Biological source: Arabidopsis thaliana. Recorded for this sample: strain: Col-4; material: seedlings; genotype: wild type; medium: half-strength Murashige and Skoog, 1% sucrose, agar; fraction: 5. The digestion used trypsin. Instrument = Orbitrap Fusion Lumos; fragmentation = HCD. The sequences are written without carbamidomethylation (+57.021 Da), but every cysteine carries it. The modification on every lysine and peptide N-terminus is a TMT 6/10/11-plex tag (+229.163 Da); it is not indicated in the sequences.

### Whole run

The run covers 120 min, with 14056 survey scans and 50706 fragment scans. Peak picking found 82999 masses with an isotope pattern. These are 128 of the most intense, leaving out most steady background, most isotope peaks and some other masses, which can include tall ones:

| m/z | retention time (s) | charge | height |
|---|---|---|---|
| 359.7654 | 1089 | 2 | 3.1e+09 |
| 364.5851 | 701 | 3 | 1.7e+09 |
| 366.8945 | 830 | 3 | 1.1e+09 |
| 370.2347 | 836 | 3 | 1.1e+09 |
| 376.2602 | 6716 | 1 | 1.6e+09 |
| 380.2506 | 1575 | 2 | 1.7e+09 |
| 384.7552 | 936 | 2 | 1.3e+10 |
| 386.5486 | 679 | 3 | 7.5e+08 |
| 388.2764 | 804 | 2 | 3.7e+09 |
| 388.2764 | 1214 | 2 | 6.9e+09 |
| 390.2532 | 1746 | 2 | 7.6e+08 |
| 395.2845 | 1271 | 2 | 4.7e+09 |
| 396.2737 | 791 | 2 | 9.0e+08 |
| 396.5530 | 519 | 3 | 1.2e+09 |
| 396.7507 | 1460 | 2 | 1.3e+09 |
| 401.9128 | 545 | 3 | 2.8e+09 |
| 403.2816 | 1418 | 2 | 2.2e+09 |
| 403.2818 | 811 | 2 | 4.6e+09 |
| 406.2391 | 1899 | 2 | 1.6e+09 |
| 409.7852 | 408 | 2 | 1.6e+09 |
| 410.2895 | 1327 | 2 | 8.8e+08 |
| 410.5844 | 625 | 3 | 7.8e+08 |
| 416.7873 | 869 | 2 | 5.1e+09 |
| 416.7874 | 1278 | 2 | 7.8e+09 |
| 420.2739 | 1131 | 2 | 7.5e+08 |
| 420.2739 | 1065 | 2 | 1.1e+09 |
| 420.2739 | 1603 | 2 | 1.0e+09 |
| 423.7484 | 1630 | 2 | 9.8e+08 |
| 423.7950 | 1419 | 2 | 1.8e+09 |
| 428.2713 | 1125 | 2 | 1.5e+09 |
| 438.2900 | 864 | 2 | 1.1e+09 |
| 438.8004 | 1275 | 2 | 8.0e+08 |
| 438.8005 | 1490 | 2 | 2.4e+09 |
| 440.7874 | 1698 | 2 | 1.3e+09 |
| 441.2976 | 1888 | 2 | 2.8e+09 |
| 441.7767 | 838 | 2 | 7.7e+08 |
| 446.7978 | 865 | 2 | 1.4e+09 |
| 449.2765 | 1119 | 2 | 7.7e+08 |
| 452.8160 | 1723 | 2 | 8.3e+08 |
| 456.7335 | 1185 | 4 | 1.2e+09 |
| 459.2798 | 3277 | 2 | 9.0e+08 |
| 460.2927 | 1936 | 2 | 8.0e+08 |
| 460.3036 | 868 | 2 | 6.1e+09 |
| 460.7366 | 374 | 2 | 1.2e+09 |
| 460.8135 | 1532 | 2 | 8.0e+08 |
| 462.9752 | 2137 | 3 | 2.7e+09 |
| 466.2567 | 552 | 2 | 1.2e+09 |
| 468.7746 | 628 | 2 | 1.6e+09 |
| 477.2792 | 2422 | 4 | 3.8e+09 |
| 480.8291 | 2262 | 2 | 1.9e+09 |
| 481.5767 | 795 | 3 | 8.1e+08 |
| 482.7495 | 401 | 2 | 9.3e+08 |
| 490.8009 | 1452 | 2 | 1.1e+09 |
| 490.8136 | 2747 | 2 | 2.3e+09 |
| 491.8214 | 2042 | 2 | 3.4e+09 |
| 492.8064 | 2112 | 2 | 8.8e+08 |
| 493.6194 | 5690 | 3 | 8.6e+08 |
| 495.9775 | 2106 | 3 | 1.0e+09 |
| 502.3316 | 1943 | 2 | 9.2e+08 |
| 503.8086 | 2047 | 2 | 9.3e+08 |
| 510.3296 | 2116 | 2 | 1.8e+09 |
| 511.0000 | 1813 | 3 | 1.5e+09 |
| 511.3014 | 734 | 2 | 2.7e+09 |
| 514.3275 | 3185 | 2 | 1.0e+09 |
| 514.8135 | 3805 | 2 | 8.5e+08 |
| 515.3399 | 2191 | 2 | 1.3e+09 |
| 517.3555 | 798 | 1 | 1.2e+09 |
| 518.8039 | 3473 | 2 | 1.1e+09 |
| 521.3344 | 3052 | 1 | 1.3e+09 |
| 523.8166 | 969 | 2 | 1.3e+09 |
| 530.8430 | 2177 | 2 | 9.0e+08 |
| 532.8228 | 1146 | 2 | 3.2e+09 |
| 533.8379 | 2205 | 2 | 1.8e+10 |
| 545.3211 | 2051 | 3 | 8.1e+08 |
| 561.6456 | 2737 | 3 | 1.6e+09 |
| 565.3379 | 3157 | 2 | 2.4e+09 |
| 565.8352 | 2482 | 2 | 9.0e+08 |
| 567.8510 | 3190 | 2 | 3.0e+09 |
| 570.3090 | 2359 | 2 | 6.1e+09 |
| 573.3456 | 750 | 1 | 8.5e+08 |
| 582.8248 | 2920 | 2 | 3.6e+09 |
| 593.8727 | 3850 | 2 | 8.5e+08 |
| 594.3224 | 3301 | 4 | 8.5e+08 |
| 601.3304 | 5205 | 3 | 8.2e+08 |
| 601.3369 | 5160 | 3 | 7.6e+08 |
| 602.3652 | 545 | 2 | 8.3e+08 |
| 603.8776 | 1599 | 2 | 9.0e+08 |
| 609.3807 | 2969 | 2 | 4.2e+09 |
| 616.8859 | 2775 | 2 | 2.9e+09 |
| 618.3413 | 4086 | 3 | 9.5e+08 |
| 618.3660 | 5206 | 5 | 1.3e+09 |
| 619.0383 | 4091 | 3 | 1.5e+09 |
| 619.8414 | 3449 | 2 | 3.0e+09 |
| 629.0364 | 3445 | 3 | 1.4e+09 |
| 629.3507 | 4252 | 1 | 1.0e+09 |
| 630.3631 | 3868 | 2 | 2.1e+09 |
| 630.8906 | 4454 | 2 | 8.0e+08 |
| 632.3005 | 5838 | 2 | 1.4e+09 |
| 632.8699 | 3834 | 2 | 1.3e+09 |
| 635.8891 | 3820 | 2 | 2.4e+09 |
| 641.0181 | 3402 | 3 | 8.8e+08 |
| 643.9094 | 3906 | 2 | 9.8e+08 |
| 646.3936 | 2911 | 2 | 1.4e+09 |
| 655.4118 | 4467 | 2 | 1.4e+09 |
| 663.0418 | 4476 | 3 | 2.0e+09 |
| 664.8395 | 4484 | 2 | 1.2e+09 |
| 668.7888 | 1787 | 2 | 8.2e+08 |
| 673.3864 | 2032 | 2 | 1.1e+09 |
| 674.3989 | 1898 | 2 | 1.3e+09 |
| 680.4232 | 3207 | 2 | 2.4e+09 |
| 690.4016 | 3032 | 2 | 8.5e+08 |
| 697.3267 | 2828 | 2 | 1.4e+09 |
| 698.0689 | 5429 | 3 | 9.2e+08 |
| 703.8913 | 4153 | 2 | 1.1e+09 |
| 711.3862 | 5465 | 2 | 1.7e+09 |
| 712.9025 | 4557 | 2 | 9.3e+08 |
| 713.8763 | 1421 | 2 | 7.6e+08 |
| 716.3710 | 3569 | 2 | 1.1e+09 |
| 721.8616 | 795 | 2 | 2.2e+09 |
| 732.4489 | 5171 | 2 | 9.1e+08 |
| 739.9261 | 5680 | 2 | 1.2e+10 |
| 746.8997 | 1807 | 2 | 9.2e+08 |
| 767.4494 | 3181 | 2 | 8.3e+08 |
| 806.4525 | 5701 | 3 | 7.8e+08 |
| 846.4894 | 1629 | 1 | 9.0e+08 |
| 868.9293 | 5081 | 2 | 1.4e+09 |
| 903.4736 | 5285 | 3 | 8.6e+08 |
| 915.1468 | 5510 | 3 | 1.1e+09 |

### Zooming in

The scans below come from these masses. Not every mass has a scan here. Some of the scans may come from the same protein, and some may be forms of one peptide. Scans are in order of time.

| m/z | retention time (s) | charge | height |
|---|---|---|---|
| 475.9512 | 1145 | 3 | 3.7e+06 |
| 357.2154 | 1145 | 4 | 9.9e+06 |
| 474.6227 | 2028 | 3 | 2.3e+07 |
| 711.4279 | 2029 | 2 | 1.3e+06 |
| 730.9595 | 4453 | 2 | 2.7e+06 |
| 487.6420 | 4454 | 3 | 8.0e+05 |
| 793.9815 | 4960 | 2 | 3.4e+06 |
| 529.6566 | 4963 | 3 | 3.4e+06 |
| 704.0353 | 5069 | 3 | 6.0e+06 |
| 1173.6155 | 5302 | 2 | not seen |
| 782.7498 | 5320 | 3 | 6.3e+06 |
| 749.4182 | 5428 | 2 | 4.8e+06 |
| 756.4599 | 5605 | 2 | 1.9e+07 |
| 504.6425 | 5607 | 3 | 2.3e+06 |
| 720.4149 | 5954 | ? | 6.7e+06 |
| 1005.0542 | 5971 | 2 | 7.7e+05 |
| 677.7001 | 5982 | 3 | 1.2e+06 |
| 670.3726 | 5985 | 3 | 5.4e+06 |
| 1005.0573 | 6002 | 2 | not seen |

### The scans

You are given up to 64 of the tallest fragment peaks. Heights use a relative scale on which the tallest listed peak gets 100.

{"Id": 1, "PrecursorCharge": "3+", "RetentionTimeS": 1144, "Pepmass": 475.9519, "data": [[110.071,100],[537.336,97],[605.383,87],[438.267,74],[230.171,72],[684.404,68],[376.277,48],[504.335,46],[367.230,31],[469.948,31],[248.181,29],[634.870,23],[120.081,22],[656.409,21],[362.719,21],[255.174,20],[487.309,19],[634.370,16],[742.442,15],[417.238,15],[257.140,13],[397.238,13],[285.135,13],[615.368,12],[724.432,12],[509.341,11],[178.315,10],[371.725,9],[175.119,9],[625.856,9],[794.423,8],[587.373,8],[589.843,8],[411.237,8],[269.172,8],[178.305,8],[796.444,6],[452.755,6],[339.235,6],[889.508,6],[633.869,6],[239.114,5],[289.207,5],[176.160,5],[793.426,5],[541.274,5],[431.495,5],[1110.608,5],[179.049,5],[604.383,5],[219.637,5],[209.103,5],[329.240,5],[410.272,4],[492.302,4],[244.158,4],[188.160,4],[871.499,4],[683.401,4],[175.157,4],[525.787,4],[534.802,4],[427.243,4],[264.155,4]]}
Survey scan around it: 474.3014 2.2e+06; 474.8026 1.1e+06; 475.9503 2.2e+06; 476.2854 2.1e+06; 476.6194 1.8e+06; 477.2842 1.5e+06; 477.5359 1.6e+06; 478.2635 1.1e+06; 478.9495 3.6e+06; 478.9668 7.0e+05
Proposed peptide: HAVFHTQK - 0.99
Source protein: ER membrane protein complex subunit 1 (AT9943_LOCUS18901, A0A7G2FBW7)
Ion assignments: 110.071 H immonium, 537.336 b3, 605.383 y3, 438.267 b2, 230.171 cleaved tag, 684.404 b4, 376.277 y1, 504.335 y2, 367.230 b1, 469.948 precursor-H2O+++, 120.081 F immonium, 656.409 a4, 362.719 y4-H2O++, 487.309 y2-NH3, 742.442 y4, 257.140 FH-CO internal, 285.135 FH internal, 724.432 y4-H2O, 509.341 a3, 371.725 y4++, 587.373 y3-H2O, 411.237 b5++, 269.172 b3++, 452.755 b6-H2O++, 339.235 a1, 889.508 y5, 239.114 HT internal, 219.637 b2++, 410.272 a2, 244.158 y2-NH3++, 871.499 y5-H2O, 525.787 b7++

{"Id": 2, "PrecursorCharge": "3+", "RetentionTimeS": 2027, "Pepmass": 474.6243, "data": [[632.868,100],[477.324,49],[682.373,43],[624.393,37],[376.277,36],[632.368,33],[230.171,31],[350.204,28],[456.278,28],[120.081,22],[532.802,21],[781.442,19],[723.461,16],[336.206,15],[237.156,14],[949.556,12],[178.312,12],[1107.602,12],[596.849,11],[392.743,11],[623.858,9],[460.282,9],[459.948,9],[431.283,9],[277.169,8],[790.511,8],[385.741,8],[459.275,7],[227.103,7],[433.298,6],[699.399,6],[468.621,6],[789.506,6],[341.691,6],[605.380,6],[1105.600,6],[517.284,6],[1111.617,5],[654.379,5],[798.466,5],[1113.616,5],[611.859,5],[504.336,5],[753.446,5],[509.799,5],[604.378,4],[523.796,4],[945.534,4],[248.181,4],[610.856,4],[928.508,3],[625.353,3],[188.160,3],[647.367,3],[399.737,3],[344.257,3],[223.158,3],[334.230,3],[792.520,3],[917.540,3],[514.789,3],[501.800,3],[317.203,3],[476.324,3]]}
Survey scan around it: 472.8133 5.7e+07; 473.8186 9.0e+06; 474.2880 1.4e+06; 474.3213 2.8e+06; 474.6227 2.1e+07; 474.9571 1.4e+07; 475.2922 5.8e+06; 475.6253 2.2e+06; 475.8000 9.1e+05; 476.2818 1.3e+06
Proposed peptide: SRPEVFTK - 0.99
Source protein: ER membrane protein complex subunit 1 (AT9943_LOCUS18901, A0A7G2FBW7)
Ion assignments: 477.324 y2, 682.373 b4-NH3, 624.393 y3, 376.277 y1, 230.171 cleaved tag, 350.204 b4++, 456.278 b2-NH3, 120.081 F immonium, 781.442 b5-NH3, 723.461 y4, 237.156 b2++, 949.556 y6, 277.169 b3-NH3++, 227.103 PE internal, 699.399 b4, 468.621 precursor-H2O+++, 341.691 b4-NH3++, 798.466 b5, 523.796 b7++, 945.534 b6, 928.508 b6-NH3, 399.737 b5++, 917.540 a6, 514.789 b7-H2O++, 317.203 b1

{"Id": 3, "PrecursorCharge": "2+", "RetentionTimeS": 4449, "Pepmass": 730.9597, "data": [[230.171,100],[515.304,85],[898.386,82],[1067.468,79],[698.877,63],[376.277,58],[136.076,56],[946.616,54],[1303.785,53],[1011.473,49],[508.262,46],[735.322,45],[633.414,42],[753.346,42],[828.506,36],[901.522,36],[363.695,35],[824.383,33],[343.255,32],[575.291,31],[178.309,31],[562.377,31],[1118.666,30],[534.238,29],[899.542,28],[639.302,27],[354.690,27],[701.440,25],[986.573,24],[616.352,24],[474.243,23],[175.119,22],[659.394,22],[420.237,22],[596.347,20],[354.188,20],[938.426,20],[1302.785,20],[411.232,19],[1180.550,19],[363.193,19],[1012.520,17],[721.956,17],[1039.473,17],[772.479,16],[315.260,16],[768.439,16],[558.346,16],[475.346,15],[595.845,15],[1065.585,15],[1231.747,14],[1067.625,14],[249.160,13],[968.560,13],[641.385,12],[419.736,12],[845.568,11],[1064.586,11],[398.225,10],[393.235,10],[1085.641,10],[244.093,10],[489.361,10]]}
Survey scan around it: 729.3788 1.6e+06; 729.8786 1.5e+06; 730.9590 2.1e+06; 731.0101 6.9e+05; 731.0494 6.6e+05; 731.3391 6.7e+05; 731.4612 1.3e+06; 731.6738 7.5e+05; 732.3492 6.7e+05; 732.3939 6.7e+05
Proposed peptide: LGDTIVASVK - 0.99
Source protein: Large ribosomal subunit protein uL14mz (HLP, Q93Z17)
Ion assignments: 230.171 cleaved tag, 515.304 b3, 376.277 y1, 946.616 y7, 633.414 y4, 828.506 b6, 343.255 b1, 562.377 y3, 1118.666 y9, 899.542 b7, 986.573 b8, 616.352 b4, 721.956 precursor-H2O++, 315.260 a1, 475.346 y2, 1067.625 b9-H2O, 968.560 b8-H2O, 845.568 y6, 1085.641 b9

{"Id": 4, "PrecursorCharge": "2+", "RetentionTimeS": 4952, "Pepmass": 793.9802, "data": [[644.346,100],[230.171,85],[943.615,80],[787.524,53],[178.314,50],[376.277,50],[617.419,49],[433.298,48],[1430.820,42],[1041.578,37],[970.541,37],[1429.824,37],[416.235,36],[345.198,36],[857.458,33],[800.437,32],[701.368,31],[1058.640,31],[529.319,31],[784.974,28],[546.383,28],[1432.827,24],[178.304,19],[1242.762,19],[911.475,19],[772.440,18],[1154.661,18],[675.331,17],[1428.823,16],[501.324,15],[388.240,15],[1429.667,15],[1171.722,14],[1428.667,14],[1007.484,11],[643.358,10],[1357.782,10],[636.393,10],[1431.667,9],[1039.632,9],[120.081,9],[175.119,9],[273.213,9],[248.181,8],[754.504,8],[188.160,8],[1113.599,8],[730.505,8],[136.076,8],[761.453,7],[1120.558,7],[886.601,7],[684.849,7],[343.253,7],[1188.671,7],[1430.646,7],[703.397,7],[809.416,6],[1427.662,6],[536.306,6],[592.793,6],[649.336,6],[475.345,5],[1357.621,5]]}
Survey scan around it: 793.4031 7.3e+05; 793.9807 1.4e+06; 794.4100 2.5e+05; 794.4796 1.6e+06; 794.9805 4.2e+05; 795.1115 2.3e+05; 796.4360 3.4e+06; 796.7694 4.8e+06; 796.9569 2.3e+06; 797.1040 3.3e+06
Proposed peptide: DAIDGVGIALGK - 0.99
Source protein: ER membrane protein complex subunit 1 (AT9943_LOCUS18901, A0A7G2FBW7)
Ion assignments: 644.346 b4, 230.171 cleaved tag, 943.615 y8, 787.524 y6, 376.277 y1, 617.419 y4, 433.298 y2, 1041.578 b9, 970.541 b8, 416.235 b2, 345.198 b1, 857.458 b7, 800.437 b6, 701.368 b5, 1058.640 y9, 529.319 b3, 784.974 precursor-H2O++, 546.383 y3, 1242.762 y11, 772.440 a6, 1154.661 b10, 501.324 a3, 388.240 a2, 1171.722 y10, 730.505 y5, 886.601 y7

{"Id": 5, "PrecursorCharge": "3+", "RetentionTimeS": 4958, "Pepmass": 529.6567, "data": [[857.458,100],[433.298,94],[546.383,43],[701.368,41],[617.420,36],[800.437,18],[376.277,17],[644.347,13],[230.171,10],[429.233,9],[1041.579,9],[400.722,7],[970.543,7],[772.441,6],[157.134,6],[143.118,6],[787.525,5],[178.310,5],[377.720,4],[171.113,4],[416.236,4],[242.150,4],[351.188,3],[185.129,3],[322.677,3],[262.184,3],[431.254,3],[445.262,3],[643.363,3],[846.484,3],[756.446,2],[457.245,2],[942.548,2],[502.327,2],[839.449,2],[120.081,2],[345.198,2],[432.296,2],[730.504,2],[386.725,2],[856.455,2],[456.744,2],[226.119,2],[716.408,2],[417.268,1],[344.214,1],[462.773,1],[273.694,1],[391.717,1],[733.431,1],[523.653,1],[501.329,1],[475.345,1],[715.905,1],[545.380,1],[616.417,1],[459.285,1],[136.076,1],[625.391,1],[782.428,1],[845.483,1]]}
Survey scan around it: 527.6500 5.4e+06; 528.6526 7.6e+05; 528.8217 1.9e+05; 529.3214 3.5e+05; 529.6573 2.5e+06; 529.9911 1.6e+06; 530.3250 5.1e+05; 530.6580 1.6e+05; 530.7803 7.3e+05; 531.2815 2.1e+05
Same neutral mass as scan 4, at another charge and at about the same time. Shared peaks include scan 4's b8, b9, y1, y2, y3, y4, y5 and y6.
Proposed peptide: DAIDGVGIALGK - 0.99
Source protein: ER membrane protein complex subunit 1 (AT9943_LOCUS18901, A0A7G2FBW7)
Ion assignments: 857.458 b7, 433.298 y2, 546.383 y3, 701.368 b5, 617.420 y4, 800.437 b6, 376.277 y1, 644.347 b4, 230.171 cleaved tag, 1041.579 b9, 970.543 b8, 772.441 a6, 157.134 AI-CO internal, 143.118 GI-CO internal, 787.525 y6, 171.113 GI internal, 416.236 b2, 242.150 GIA internal, 185.129 AI internal, 942.548 a8, 839.449 b7-H2O, 345.198 b1, 730.504 y5, 273.694 y3++, 523.653 precursor-H2O+++, 501.329 a3, 782.428 b6-H2O

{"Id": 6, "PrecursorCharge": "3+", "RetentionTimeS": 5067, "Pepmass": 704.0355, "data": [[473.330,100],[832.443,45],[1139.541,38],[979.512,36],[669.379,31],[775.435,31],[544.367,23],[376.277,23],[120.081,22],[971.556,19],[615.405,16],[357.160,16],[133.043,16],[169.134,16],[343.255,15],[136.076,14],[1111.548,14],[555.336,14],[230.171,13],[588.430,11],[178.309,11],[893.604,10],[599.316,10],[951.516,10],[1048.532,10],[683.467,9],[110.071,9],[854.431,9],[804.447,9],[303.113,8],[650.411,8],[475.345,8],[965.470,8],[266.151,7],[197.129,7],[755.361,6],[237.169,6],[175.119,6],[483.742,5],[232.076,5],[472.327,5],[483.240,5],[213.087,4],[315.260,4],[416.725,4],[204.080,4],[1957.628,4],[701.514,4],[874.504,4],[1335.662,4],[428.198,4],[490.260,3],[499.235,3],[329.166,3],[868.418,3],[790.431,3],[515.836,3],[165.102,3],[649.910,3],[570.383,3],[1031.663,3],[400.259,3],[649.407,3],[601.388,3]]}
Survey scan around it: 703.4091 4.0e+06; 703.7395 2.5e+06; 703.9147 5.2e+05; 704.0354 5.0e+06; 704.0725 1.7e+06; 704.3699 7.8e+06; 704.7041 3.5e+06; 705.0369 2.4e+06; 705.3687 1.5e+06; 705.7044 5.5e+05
Proposed peptide: LPDNYFCPVCAAPK - 0.99
Source protein: hypothetical protein (AT9943_LOCUS21853, A0A7G2FHA0)
Ion assignments: 473.330 y2, 832.443 b5, 1139.541 b7, 979.512 b6, 669.379 b4, 775.435 y5, 544.367 y3, 376.277 y1, 120.081 F immonium, 971.556 y7, 615.405 y4, 357.160 CPV internal, 133.043 C(cam) immonium, 169.134 PV-CO internal, 343.255 b1, 136.076 Y immonium, 1111.548 a7, 555.336 b3, 230.171 cleaved tag, 951.516 a6, 804.447 a5, 303.113 CAA internal, 197.129 PV internal, 237.169 y2++, 232.076 CA internal, 213.087 PD internal, 315.260 a1, 204.080 CA-CO internal, 874.504 y6, 1335.662 b9, 428.198 PVCA internal, 499.235 PVCAA internal

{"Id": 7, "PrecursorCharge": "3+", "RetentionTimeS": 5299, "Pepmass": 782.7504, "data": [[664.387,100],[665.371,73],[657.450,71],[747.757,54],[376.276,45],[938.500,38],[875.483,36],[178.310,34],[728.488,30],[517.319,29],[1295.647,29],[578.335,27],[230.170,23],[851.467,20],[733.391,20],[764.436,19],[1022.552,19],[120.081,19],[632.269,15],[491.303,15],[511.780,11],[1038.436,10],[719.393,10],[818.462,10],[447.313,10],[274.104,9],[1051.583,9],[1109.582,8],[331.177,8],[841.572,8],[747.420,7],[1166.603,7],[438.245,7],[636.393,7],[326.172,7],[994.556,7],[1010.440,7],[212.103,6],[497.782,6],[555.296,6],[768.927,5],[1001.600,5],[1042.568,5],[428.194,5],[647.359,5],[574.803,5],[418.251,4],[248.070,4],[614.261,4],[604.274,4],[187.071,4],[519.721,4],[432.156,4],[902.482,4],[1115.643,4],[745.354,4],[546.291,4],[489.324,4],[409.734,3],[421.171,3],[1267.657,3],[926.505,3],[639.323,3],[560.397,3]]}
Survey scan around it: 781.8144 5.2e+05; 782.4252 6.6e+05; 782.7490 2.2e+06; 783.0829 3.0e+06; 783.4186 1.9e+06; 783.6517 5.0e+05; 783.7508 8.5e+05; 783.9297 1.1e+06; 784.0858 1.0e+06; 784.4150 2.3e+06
Proposed peptide: STVFPGGFSGEISSVSSDK - 0.99
Source protein: ER membrane protein complex subunit 1 (AT9943_LOCUS18901, A0A7G2FBW7)
Ion assignments: 664.387 b4, 665.371 y4, 376.276 y1, 938.500 y7, 875.483 b7, 517.319 b3, 1295.647 b11, 578.335 y3, 230.170 cleaved tag, 851.467 y6, 764.436 y5, 1022.552 b8, 120.081 F immonium, 491.303 y2, 818.462 b6, 274.104 SGE internal, 1051.583 y8, 1109.582 b9, 1166.603 b10, 636.393 a4, 994.556 a8, 212.103 PGG internal, 647.359 y4-H2O, 418.251 b2, 187.071 GE internal, 489.324 a3, 421.171 FSGE internal, 1267.657 a11

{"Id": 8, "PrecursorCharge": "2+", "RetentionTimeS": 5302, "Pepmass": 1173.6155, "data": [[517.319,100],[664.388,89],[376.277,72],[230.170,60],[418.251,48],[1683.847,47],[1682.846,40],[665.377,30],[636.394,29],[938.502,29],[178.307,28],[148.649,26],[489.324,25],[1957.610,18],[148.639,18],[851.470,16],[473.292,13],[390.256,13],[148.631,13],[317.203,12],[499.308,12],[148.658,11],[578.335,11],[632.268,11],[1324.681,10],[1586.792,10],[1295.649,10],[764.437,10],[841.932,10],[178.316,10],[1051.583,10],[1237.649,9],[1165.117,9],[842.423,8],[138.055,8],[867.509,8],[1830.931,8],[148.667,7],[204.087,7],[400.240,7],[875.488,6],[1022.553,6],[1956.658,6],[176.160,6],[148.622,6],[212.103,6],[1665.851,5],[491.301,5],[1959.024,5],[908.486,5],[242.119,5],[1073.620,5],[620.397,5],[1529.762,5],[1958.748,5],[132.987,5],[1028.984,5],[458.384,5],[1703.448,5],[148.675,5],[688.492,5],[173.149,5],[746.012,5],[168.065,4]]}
Same neutral mass as scan 7, in a different charge state and at about the same time. Recurring here: scan 7's b11, y1, y2, y3, y5, y6, y7 and y8.
Proposed peptide: STVFPGGFSGEISSVSSDK - 0.99
Source protein: ER membrane protein complex subunit 1 (AT9943_LOCUS18901, A0A7G2FBW7)
Ion assignments: 517.319 b3, 664.388 b4, 376.277 y1, 230.170 cleaved tag, 418.251 b2, 1683.847 y15 isotope, 1682.846 y15, 636.394 a4, 938.502 y7, 489.324 a3, 851.470 y6, 473.292 y2-H2O, 390.256 a2, 317.203 b1, 499.308 b3-H2O, 578.335 y3, 1324.681 y11, 1295.649 b11, 764.437 y5, 841.932 y15++, 1051.583 y8, 1237.649 y10, 400.240 b2-H2O, 875.488 b7, 1022.553 b8, 212.103 PGG internal, 491.301 y2

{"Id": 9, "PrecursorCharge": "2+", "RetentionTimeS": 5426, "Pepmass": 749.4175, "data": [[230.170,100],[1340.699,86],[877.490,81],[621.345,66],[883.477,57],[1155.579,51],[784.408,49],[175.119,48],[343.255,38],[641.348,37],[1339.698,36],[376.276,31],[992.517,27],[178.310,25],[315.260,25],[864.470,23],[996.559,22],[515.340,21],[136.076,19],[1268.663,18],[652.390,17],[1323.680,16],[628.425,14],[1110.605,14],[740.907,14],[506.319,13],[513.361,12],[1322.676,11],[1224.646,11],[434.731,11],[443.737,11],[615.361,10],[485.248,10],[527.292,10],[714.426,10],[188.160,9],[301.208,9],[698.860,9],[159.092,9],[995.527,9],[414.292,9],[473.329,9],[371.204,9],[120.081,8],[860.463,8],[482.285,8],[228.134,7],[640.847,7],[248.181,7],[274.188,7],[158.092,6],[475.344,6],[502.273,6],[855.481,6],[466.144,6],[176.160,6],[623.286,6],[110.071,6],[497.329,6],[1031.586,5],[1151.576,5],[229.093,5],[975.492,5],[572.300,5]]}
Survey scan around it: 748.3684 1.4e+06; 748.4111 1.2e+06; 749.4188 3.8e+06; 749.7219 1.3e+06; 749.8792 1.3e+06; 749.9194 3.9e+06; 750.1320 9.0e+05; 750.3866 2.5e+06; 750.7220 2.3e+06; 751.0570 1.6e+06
Proposed peptide: LYDYVLNNVR - 0.99
Source protein: Kazal-like domain-containing protein (AXX17_At3g56280, A0A178V9P3)
Ion assignments: 230.170 cleaved tag, 877.490 y7, 621.345 b3, 883.477 b5, 1155.579 y9, 784.408 b4, 175.119 y1, 343.255 b1, 992.517 y8, 315.260 a1, 996.559 b6, 136.076 Y immonium, 1110.605 b7, 740.907 precursor-NH3++, 506.319 b2, 1224.646 b8, 615.361 y5, 485.248 y4-NH3, 714.426 y6, 371.204 y3-NH3, 860.463 y7-NH3, 228.134 LN internal, 274.188 y2, 158.092 y1-NH3, 502.273 y4, 855.481 a5, 229.093 NN internal, 975.492 y8-NH3

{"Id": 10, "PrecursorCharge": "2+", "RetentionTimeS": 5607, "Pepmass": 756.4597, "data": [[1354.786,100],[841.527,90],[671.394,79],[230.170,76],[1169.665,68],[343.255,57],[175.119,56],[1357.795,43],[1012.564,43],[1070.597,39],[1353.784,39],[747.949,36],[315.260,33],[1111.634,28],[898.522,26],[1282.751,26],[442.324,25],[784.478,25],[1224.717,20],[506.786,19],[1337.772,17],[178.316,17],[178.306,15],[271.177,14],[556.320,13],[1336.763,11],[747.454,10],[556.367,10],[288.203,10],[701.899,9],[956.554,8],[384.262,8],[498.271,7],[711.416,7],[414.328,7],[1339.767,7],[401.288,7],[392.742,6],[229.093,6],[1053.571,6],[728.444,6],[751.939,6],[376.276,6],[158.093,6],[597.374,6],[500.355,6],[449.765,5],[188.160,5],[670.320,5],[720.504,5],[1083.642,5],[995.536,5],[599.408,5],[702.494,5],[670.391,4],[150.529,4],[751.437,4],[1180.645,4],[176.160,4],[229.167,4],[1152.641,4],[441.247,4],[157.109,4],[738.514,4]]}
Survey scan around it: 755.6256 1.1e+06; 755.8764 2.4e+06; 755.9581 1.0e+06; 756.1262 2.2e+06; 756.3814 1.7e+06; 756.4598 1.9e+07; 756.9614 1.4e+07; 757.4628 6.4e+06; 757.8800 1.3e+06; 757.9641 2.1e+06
Proposed peptide: LVNDLNNVLLR - 0.99
Source protein: ER membrane protein complex subunit 1 (AT9943_LOCUS18901, A0A7G2FBW7)
Ion assignments: 841.527 y7, 671.394 b4, 230.170 cleaved tag, 1169.665 y10, 343.255 b1, 175.119 y1, 1012.564 b7, 1070.597 y9, 747.949 precursor-NH3++, 315.260 a1, 1111.634 b8, 898.522 b6, 442.324 b2, 784.478 b5, 1224.717 b9, 271.177 y2-NH3, 747.454 precursor-H2O++, 556.367 b3, 288.203 y2, 956.554 y8, 384.262 y3-NH3, 711.416 y6-NH3, 414.328 a2, 401.288 y3, 229.093 NN internal, 1053.571 y9-NH3, 728.444 y6, 158.093 y1-NH3, 597.374 y5-NH3, 500.355 y4, 1083.642 a8, 995.536 b7-NH3, 1152.641 y10-NH3, 441.247 LNNV internal, 157.109 y1-H2O

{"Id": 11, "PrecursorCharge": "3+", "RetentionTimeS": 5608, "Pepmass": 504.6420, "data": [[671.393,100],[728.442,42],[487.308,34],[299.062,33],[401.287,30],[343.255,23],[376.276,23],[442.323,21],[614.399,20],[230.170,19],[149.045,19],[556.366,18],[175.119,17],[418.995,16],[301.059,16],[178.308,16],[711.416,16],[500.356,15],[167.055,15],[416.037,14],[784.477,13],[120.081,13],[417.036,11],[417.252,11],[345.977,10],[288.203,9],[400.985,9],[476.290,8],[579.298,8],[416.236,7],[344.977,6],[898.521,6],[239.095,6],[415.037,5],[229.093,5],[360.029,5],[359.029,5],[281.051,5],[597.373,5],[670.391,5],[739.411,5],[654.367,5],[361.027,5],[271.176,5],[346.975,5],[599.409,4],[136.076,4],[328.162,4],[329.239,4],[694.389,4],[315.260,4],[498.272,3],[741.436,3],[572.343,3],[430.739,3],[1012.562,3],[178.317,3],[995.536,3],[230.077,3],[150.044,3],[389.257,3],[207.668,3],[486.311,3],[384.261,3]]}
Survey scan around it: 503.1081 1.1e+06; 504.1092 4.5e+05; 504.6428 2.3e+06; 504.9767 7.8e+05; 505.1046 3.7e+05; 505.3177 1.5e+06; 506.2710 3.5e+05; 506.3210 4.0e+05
Same neutral mass as scan 10, in a different charge state and at about the same time. Recurring here: that scan's b5, b6, b7, y1, y2, y3, y4 and y6.
Proposed peptide: LVNDLNNVLLR - 0.99
Source protein: ER membrane protein complex subunit 1 (AT9943_LOCUS18901, A0A7G2FBW7)
Ion assignments: 671.393 b4, 728.442 y6, 401.287 y3, 343.255 b1, 442.323 b2, 614.399 y5, 230.170 cleaved tag, 556.366 b3, 175.119 y1, 711.416 y6-NH3, 500.356 y4, 784.477 b5, 288.203 y2, 898.521 b6, 229.093 NN internal, 597.373 y5-NH3, 654.367 b4-NH3, 271.176 y2-NH3, 328.162 NNV internal, 315.260 a1, 1012.562 b7, 995.536 b7-NH3, 230.077 ND internal, 384.261 y3-NH3

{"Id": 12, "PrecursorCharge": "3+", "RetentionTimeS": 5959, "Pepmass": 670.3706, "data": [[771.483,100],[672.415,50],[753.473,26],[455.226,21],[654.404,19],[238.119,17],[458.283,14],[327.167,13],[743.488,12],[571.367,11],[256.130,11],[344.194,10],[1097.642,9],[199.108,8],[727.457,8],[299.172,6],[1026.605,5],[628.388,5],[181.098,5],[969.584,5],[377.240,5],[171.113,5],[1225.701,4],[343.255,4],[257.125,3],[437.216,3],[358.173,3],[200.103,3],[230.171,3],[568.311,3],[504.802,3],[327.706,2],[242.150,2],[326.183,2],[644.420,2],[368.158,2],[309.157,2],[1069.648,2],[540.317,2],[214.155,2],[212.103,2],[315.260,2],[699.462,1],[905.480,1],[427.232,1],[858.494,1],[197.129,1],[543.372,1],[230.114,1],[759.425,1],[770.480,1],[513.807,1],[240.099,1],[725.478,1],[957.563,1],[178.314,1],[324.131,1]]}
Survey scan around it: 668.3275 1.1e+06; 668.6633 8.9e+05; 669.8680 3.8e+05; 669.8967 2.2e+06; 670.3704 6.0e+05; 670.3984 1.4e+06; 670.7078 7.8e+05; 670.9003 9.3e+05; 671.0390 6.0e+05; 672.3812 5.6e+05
Proposed peptide: ELWTVVFPSESEK - 0.60
Source protein: ER membrane protein complex subunit 1 (AT9943_LOCUS18901, A0A7G2FBW7), if the peptide is right
Ion assignments: 230.171 cleaved tag, 905.480 y6, 858.494 b5, 759.425 b4, 957.563 b6

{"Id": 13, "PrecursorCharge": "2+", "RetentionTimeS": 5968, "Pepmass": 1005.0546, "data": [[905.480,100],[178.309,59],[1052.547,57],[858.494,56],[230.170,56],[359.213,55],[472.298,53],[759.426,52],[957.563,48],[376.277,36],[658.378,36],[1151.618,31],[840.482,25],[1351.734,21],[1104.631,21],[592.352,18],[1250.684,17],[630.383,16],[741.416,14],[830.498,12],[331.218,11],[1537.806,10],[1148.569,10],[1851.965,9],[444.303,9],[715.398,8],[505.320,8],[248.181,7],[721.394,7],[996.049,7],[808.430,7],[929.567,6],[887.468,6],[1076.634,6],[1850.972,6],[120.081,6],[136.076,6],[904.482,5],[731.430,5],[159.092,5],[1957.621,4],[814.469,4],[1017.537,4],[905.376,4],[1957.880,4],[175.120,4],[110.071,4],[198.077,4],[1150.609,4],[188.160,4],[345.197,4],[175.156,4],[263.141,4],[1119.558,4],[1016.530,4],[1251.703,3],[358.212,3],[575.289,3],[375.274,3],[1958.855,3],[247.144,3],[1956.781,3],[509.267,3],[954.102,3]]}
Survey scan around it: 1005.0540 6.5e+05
Proposed peptide: ELWTVVFPSESEK - 0.99
Source protein: ER membrane protein complex subunit 1 (AT9943_LOCUS18901, A0A7G2FBW7)
Ion assignments: 905.480 y6, 1052.547 y7, 858.494 b5, 230.170 cleaved tag, 359.213 b1, 472.298 b2, 759.426 b4, 957.563 b6, 376.277 y1, 658.378 b3, 1151.618 y8, 840.482 b5-H2O, 1351.734 y10, 1104.631 b7, 592.352 y3, 1250.684 y9, 630.383 a3, 741.416 b4-H2O, 830.498 a5, 331.218 a1, 1537.806 y11, 444.303 a2, 505.320 y2, 721.394 y4, 996.049 precursor-H2O++, 808.430 y5, 929.567 a6, 887.468 y6-H2O, 1076.634 a7, 120.081 F immonium, 731.430 a4, 159.092 W immonium, 247.144 VF internal

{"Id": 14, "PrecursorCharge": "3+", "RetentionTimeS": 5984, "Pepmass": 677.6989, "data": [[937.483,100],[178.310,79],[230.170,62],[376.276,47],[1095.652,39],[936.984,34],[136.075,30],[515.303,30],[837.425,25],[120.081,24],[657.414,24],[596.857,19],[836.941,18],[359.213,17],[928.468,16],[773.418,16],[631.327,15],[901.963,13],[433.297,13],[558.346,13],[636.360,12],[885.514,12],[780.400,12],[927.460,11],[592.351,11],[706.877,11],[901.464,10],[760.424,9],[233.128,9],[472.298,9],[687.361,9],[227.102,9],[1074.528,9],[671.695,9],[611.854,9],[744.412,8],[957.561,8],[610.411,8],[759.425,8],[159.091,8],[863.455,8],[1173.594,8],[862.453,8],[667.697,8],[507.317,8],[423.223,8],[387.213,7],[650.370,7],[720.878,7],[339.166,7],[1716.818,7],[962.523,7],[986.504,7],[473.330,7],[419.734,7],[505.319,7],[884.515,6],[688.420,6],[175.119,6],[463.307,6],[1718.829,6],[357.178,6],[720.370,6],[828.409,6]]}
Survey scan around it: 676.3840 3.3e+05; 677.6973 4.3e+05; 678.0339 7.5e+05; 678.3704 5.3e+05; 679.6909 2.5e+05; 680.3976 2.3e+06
Compared with scan 13, this peptide measures about 21.98 Da heavier. Recurring here: scan 13's b1, b2, b4, b6, y1, y2 and y3. Moved by the same mass: scan 13's y6 to 927.460, y7 to 1074.528, y8 to 1173.594.
Proposed peptide: ELWTVVFPSESEK plus a sodium ion in place of a proton (+21.982 Da), site not determined - 0.90
Source protein: ER membrane protein complex subunit 1 (AT9943_LOCUS18901, A0A7G2FBW7)
Ion assignments: 230.170 cleaved tag, 376.276 y1, 120.081 F immonium, 836.941 y12++, 359.213 b1, 780.400 y11++, 927.460 y6, 592.351 y3, 472.298 b2, 687.361 y10++, 1074.528 y7, 671.695 precursor-H2O+++, 957.561 b6, 759.425 b4, 159.091 W immonium, 1173.594 y8, 505.319 y2

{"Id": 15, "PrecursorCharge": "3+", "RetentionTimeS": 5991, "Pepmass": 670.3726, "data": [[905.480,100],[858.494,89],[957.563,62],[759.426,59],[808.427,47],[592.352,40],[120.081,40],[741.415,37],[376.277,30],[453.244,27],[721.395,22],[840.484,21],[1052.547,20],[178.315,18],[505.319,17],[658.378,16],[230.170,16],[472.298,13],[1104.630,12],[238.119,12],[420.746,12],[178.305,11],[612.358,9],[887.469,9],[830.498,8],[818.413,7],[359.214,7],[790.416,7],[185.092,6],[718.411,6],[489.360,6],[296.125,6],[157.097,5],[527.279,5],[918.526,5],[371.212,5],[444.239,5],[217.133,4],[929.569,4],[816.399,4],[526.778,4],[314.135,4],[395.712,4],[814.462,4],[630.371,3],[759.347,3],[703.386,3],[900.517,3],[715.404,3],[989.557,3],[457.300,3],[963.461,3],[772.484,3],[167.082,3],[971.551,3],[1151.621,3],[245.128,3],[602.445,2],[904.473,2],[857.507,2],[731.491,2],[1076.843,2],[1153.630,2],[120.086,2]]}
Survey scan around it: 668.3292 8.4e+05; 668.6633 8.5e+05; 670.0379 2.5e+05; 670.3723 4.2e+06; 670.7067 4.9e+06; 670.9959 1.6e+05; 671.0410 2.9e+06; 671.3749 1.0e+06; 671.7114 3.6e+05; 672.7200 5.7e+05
The same neutral mass as scan 13, at another charge and at about the same time. Recurring here: that scan's y1, y2, y3, y4, y5, y6, y7 and y8.
Proposed peptide: ELWTVVFPSESEK - 0.99
Source protein: ER membrane protein complex subunit 1 (AT9943_LOCUS18901, A0A7G2FBW7)
Ion assignments: 905.480 y6, 858.494 b5, 957.563 b6, 759.426 b4, 808.427 y5, 592.352 y3, 120.081 F immonium, 741.415 b4-H2O, 376.277 y1, 453.244 y6++, 721.395 y4, 840.484 b5-H2O, 1052.547 y7, 505.319 y2, 658.378 b3, 230.170 cleaved tag, 472.298 b2, 1104.630 b7, 887.469 y6-H2O, 830.498 a5, 359.214 b1, 790.416 y5-H2O, 185.092 PS internal, 296.125 PSE-H2O internal, 157.097 PS-CO internal, 527.279 y7++ isotope, 444.239 y6-H2O++, 217.133 FP-CO internal, 929.569 a6, 526.778 y7++, 314.135 PSE internal, 395.712 y5-H2O++, 703.386 y4-H2O, 167.082 PS-H2O internal, 1151.621 y8, 245.128 FP internal

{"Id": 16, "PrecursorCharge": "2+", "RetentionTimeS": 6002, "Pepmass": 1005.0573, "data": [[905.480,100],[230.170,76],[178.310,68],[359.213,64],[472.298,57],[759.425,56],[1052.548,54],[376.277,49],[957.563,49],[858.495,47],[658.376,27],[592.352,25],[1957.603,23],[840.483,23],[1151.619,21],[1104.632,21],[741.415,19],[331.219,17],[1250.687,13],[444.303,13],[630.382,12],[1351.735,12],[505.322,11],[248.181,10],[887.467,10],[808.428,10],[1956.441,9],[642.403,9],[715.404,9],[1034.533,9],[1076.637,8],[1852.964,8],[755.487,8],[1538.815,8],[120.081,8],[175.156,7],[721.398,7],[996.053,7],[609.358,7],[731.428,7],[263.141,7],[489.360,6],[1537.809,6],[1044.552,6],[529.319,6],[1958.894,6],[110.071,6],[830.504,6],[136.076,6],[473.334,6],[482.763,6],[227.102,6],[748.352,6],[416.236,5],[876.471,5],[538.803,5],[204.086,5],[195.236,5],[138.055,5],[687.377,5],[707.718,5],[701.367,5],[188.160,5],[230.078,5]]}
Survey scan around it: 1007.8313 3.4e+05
The same neutral mass as scan 15, at another charge and at about the same time. Shared peaks include scan 15's y1, y2, y3, y4, y5, y6, y7 and y8.
Proposed peptide: ELWTVVFPSESEK - 0.99
Source protein: ER membrane protein complex subunit 1 (AT9943_LOCUS18901, A0A7G2FBW7)
Ion assignments: 905.480 y6, 230.170 cleaved tag, 359.213 b1, 472.298 b2, 759.425 b4, 1052.548 y7, 376.277 y1, 957.563 b6, 858.495 b5, 658.376 b3, 592.352 y3, 840.483 b5-H2O, 1151.619 y8, 1104.632 b7, 741.415 b4-H2O, 331.219 a1, 1250.687 y9, 444.303 a2, 630.382 a3, 1351.735 y10, 505.322 y2, 887.467 y6-H2O, 808.428 y5, 1034.533 y7-H2O, 1076.637 a7, 1538.815 y11 isotope, 120.081 F immonium, 721.398 y4, 996.053 precursor-H2O++, 731.428 a4, 1537.809 y11, 830.504 a5

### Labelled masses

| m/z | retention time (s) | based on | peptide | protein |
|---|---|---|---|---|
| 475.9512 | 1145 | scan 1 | HAVFHTQK | ER membrane protein complex subunit 1 (A0A7G2FBW7) |
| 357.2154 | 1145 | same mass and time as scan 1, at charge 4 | HAVFHTQK | ER membrane protein complex subunit 1 (A0A7G2FBW7) |
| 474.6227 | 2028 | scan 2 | SRPEVFTK | ER membrane protein complex subunit 1 (A0A7G2FBW7) |
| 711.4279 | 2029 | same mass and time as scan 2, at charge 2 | SRPEVFTK | ER membrane protein complex subunit 1 (A0A7G2FBW7) |
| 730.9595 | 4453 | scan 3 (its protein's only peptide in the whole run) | LGDTIVASVK | HLP (rests on one peptide) |
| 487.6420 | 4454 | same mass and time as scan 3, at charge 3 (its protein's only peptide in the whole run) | LGDTIVASVK | HLP (rests on one peptide) |
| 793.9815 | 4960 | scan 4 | DAIDGVGIALGK | ER membrane protein complex subunit 1 (A0A7G2FBW7) |
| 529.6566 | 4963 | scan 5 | DAIDGVGIALGK | ER membrane protein complex subunit 1 (A0A7G2FBW7) |
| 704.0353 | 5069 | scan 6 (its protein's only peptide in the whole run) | LPDNYFCPVCAAPK | hypothetical protein (A0A7G2FHA0) (rests on one peptide) |
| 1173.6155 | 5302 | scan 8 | STVFPGGFSGEISSVSSDK | ER membrane protein complex subunit 1 (A0A7G2FBW7) |
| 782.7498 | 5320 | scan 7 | STVFPGGFSGEISSVSSDK | ER membrane protein complex subunit 1 (A0A7G2FBW7) |
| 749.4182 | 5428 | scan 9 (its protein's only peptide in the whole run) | LYDYVLNNVR | Kazal-like domain-containing protein (A0A178V9P3) (rests on one peptide) |
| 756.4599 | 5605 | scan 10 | LVNDLNNVLLR | ER membrane protein complex subunit 1 (A0A7G2FBW7) |
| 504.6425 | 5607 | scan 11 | LVNDLNNVLLR | ER membrane protein complex subunit 1 (A0A7G2FBW7) |
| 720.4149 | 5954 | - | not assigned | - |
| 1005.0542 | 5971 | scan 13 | ELWTVVFPSESEK | ER membrane protein complex subunit 1 (A0A7G2FBW7) |
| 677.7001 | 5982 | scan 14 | ELWTVVFPSESEK and a sodium ion in place of a proton (+21.982 Da), position not fixed by the fragments | ER membrane protein complex subunit 1 (A0A7G2FBW7) |
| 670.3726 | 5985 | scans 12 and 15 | ELWTVVFPSESEK | ER membrane protein complex subunit 1 (A0A7G2FBW7) |
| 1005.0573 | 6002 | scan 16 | ELWTVVFPSESEK | ER membrane protein complex subunit 1 (A0A7G2FBW7) |

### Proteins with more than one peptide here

- Scans 1, 2, 4, 5, 7, 8, 10, 11, 13, 14, 15 and 16: 6 peptides of ER membrane protein complex subunit 1 (AT9943_LOCUS18901, A0A7G2FBW7). These scans cover residues 593-600, 635-646, 769-787, 896-906, 1215-1227 and 1367-1374 of its 1533 residues. Scan 12 may belong here too.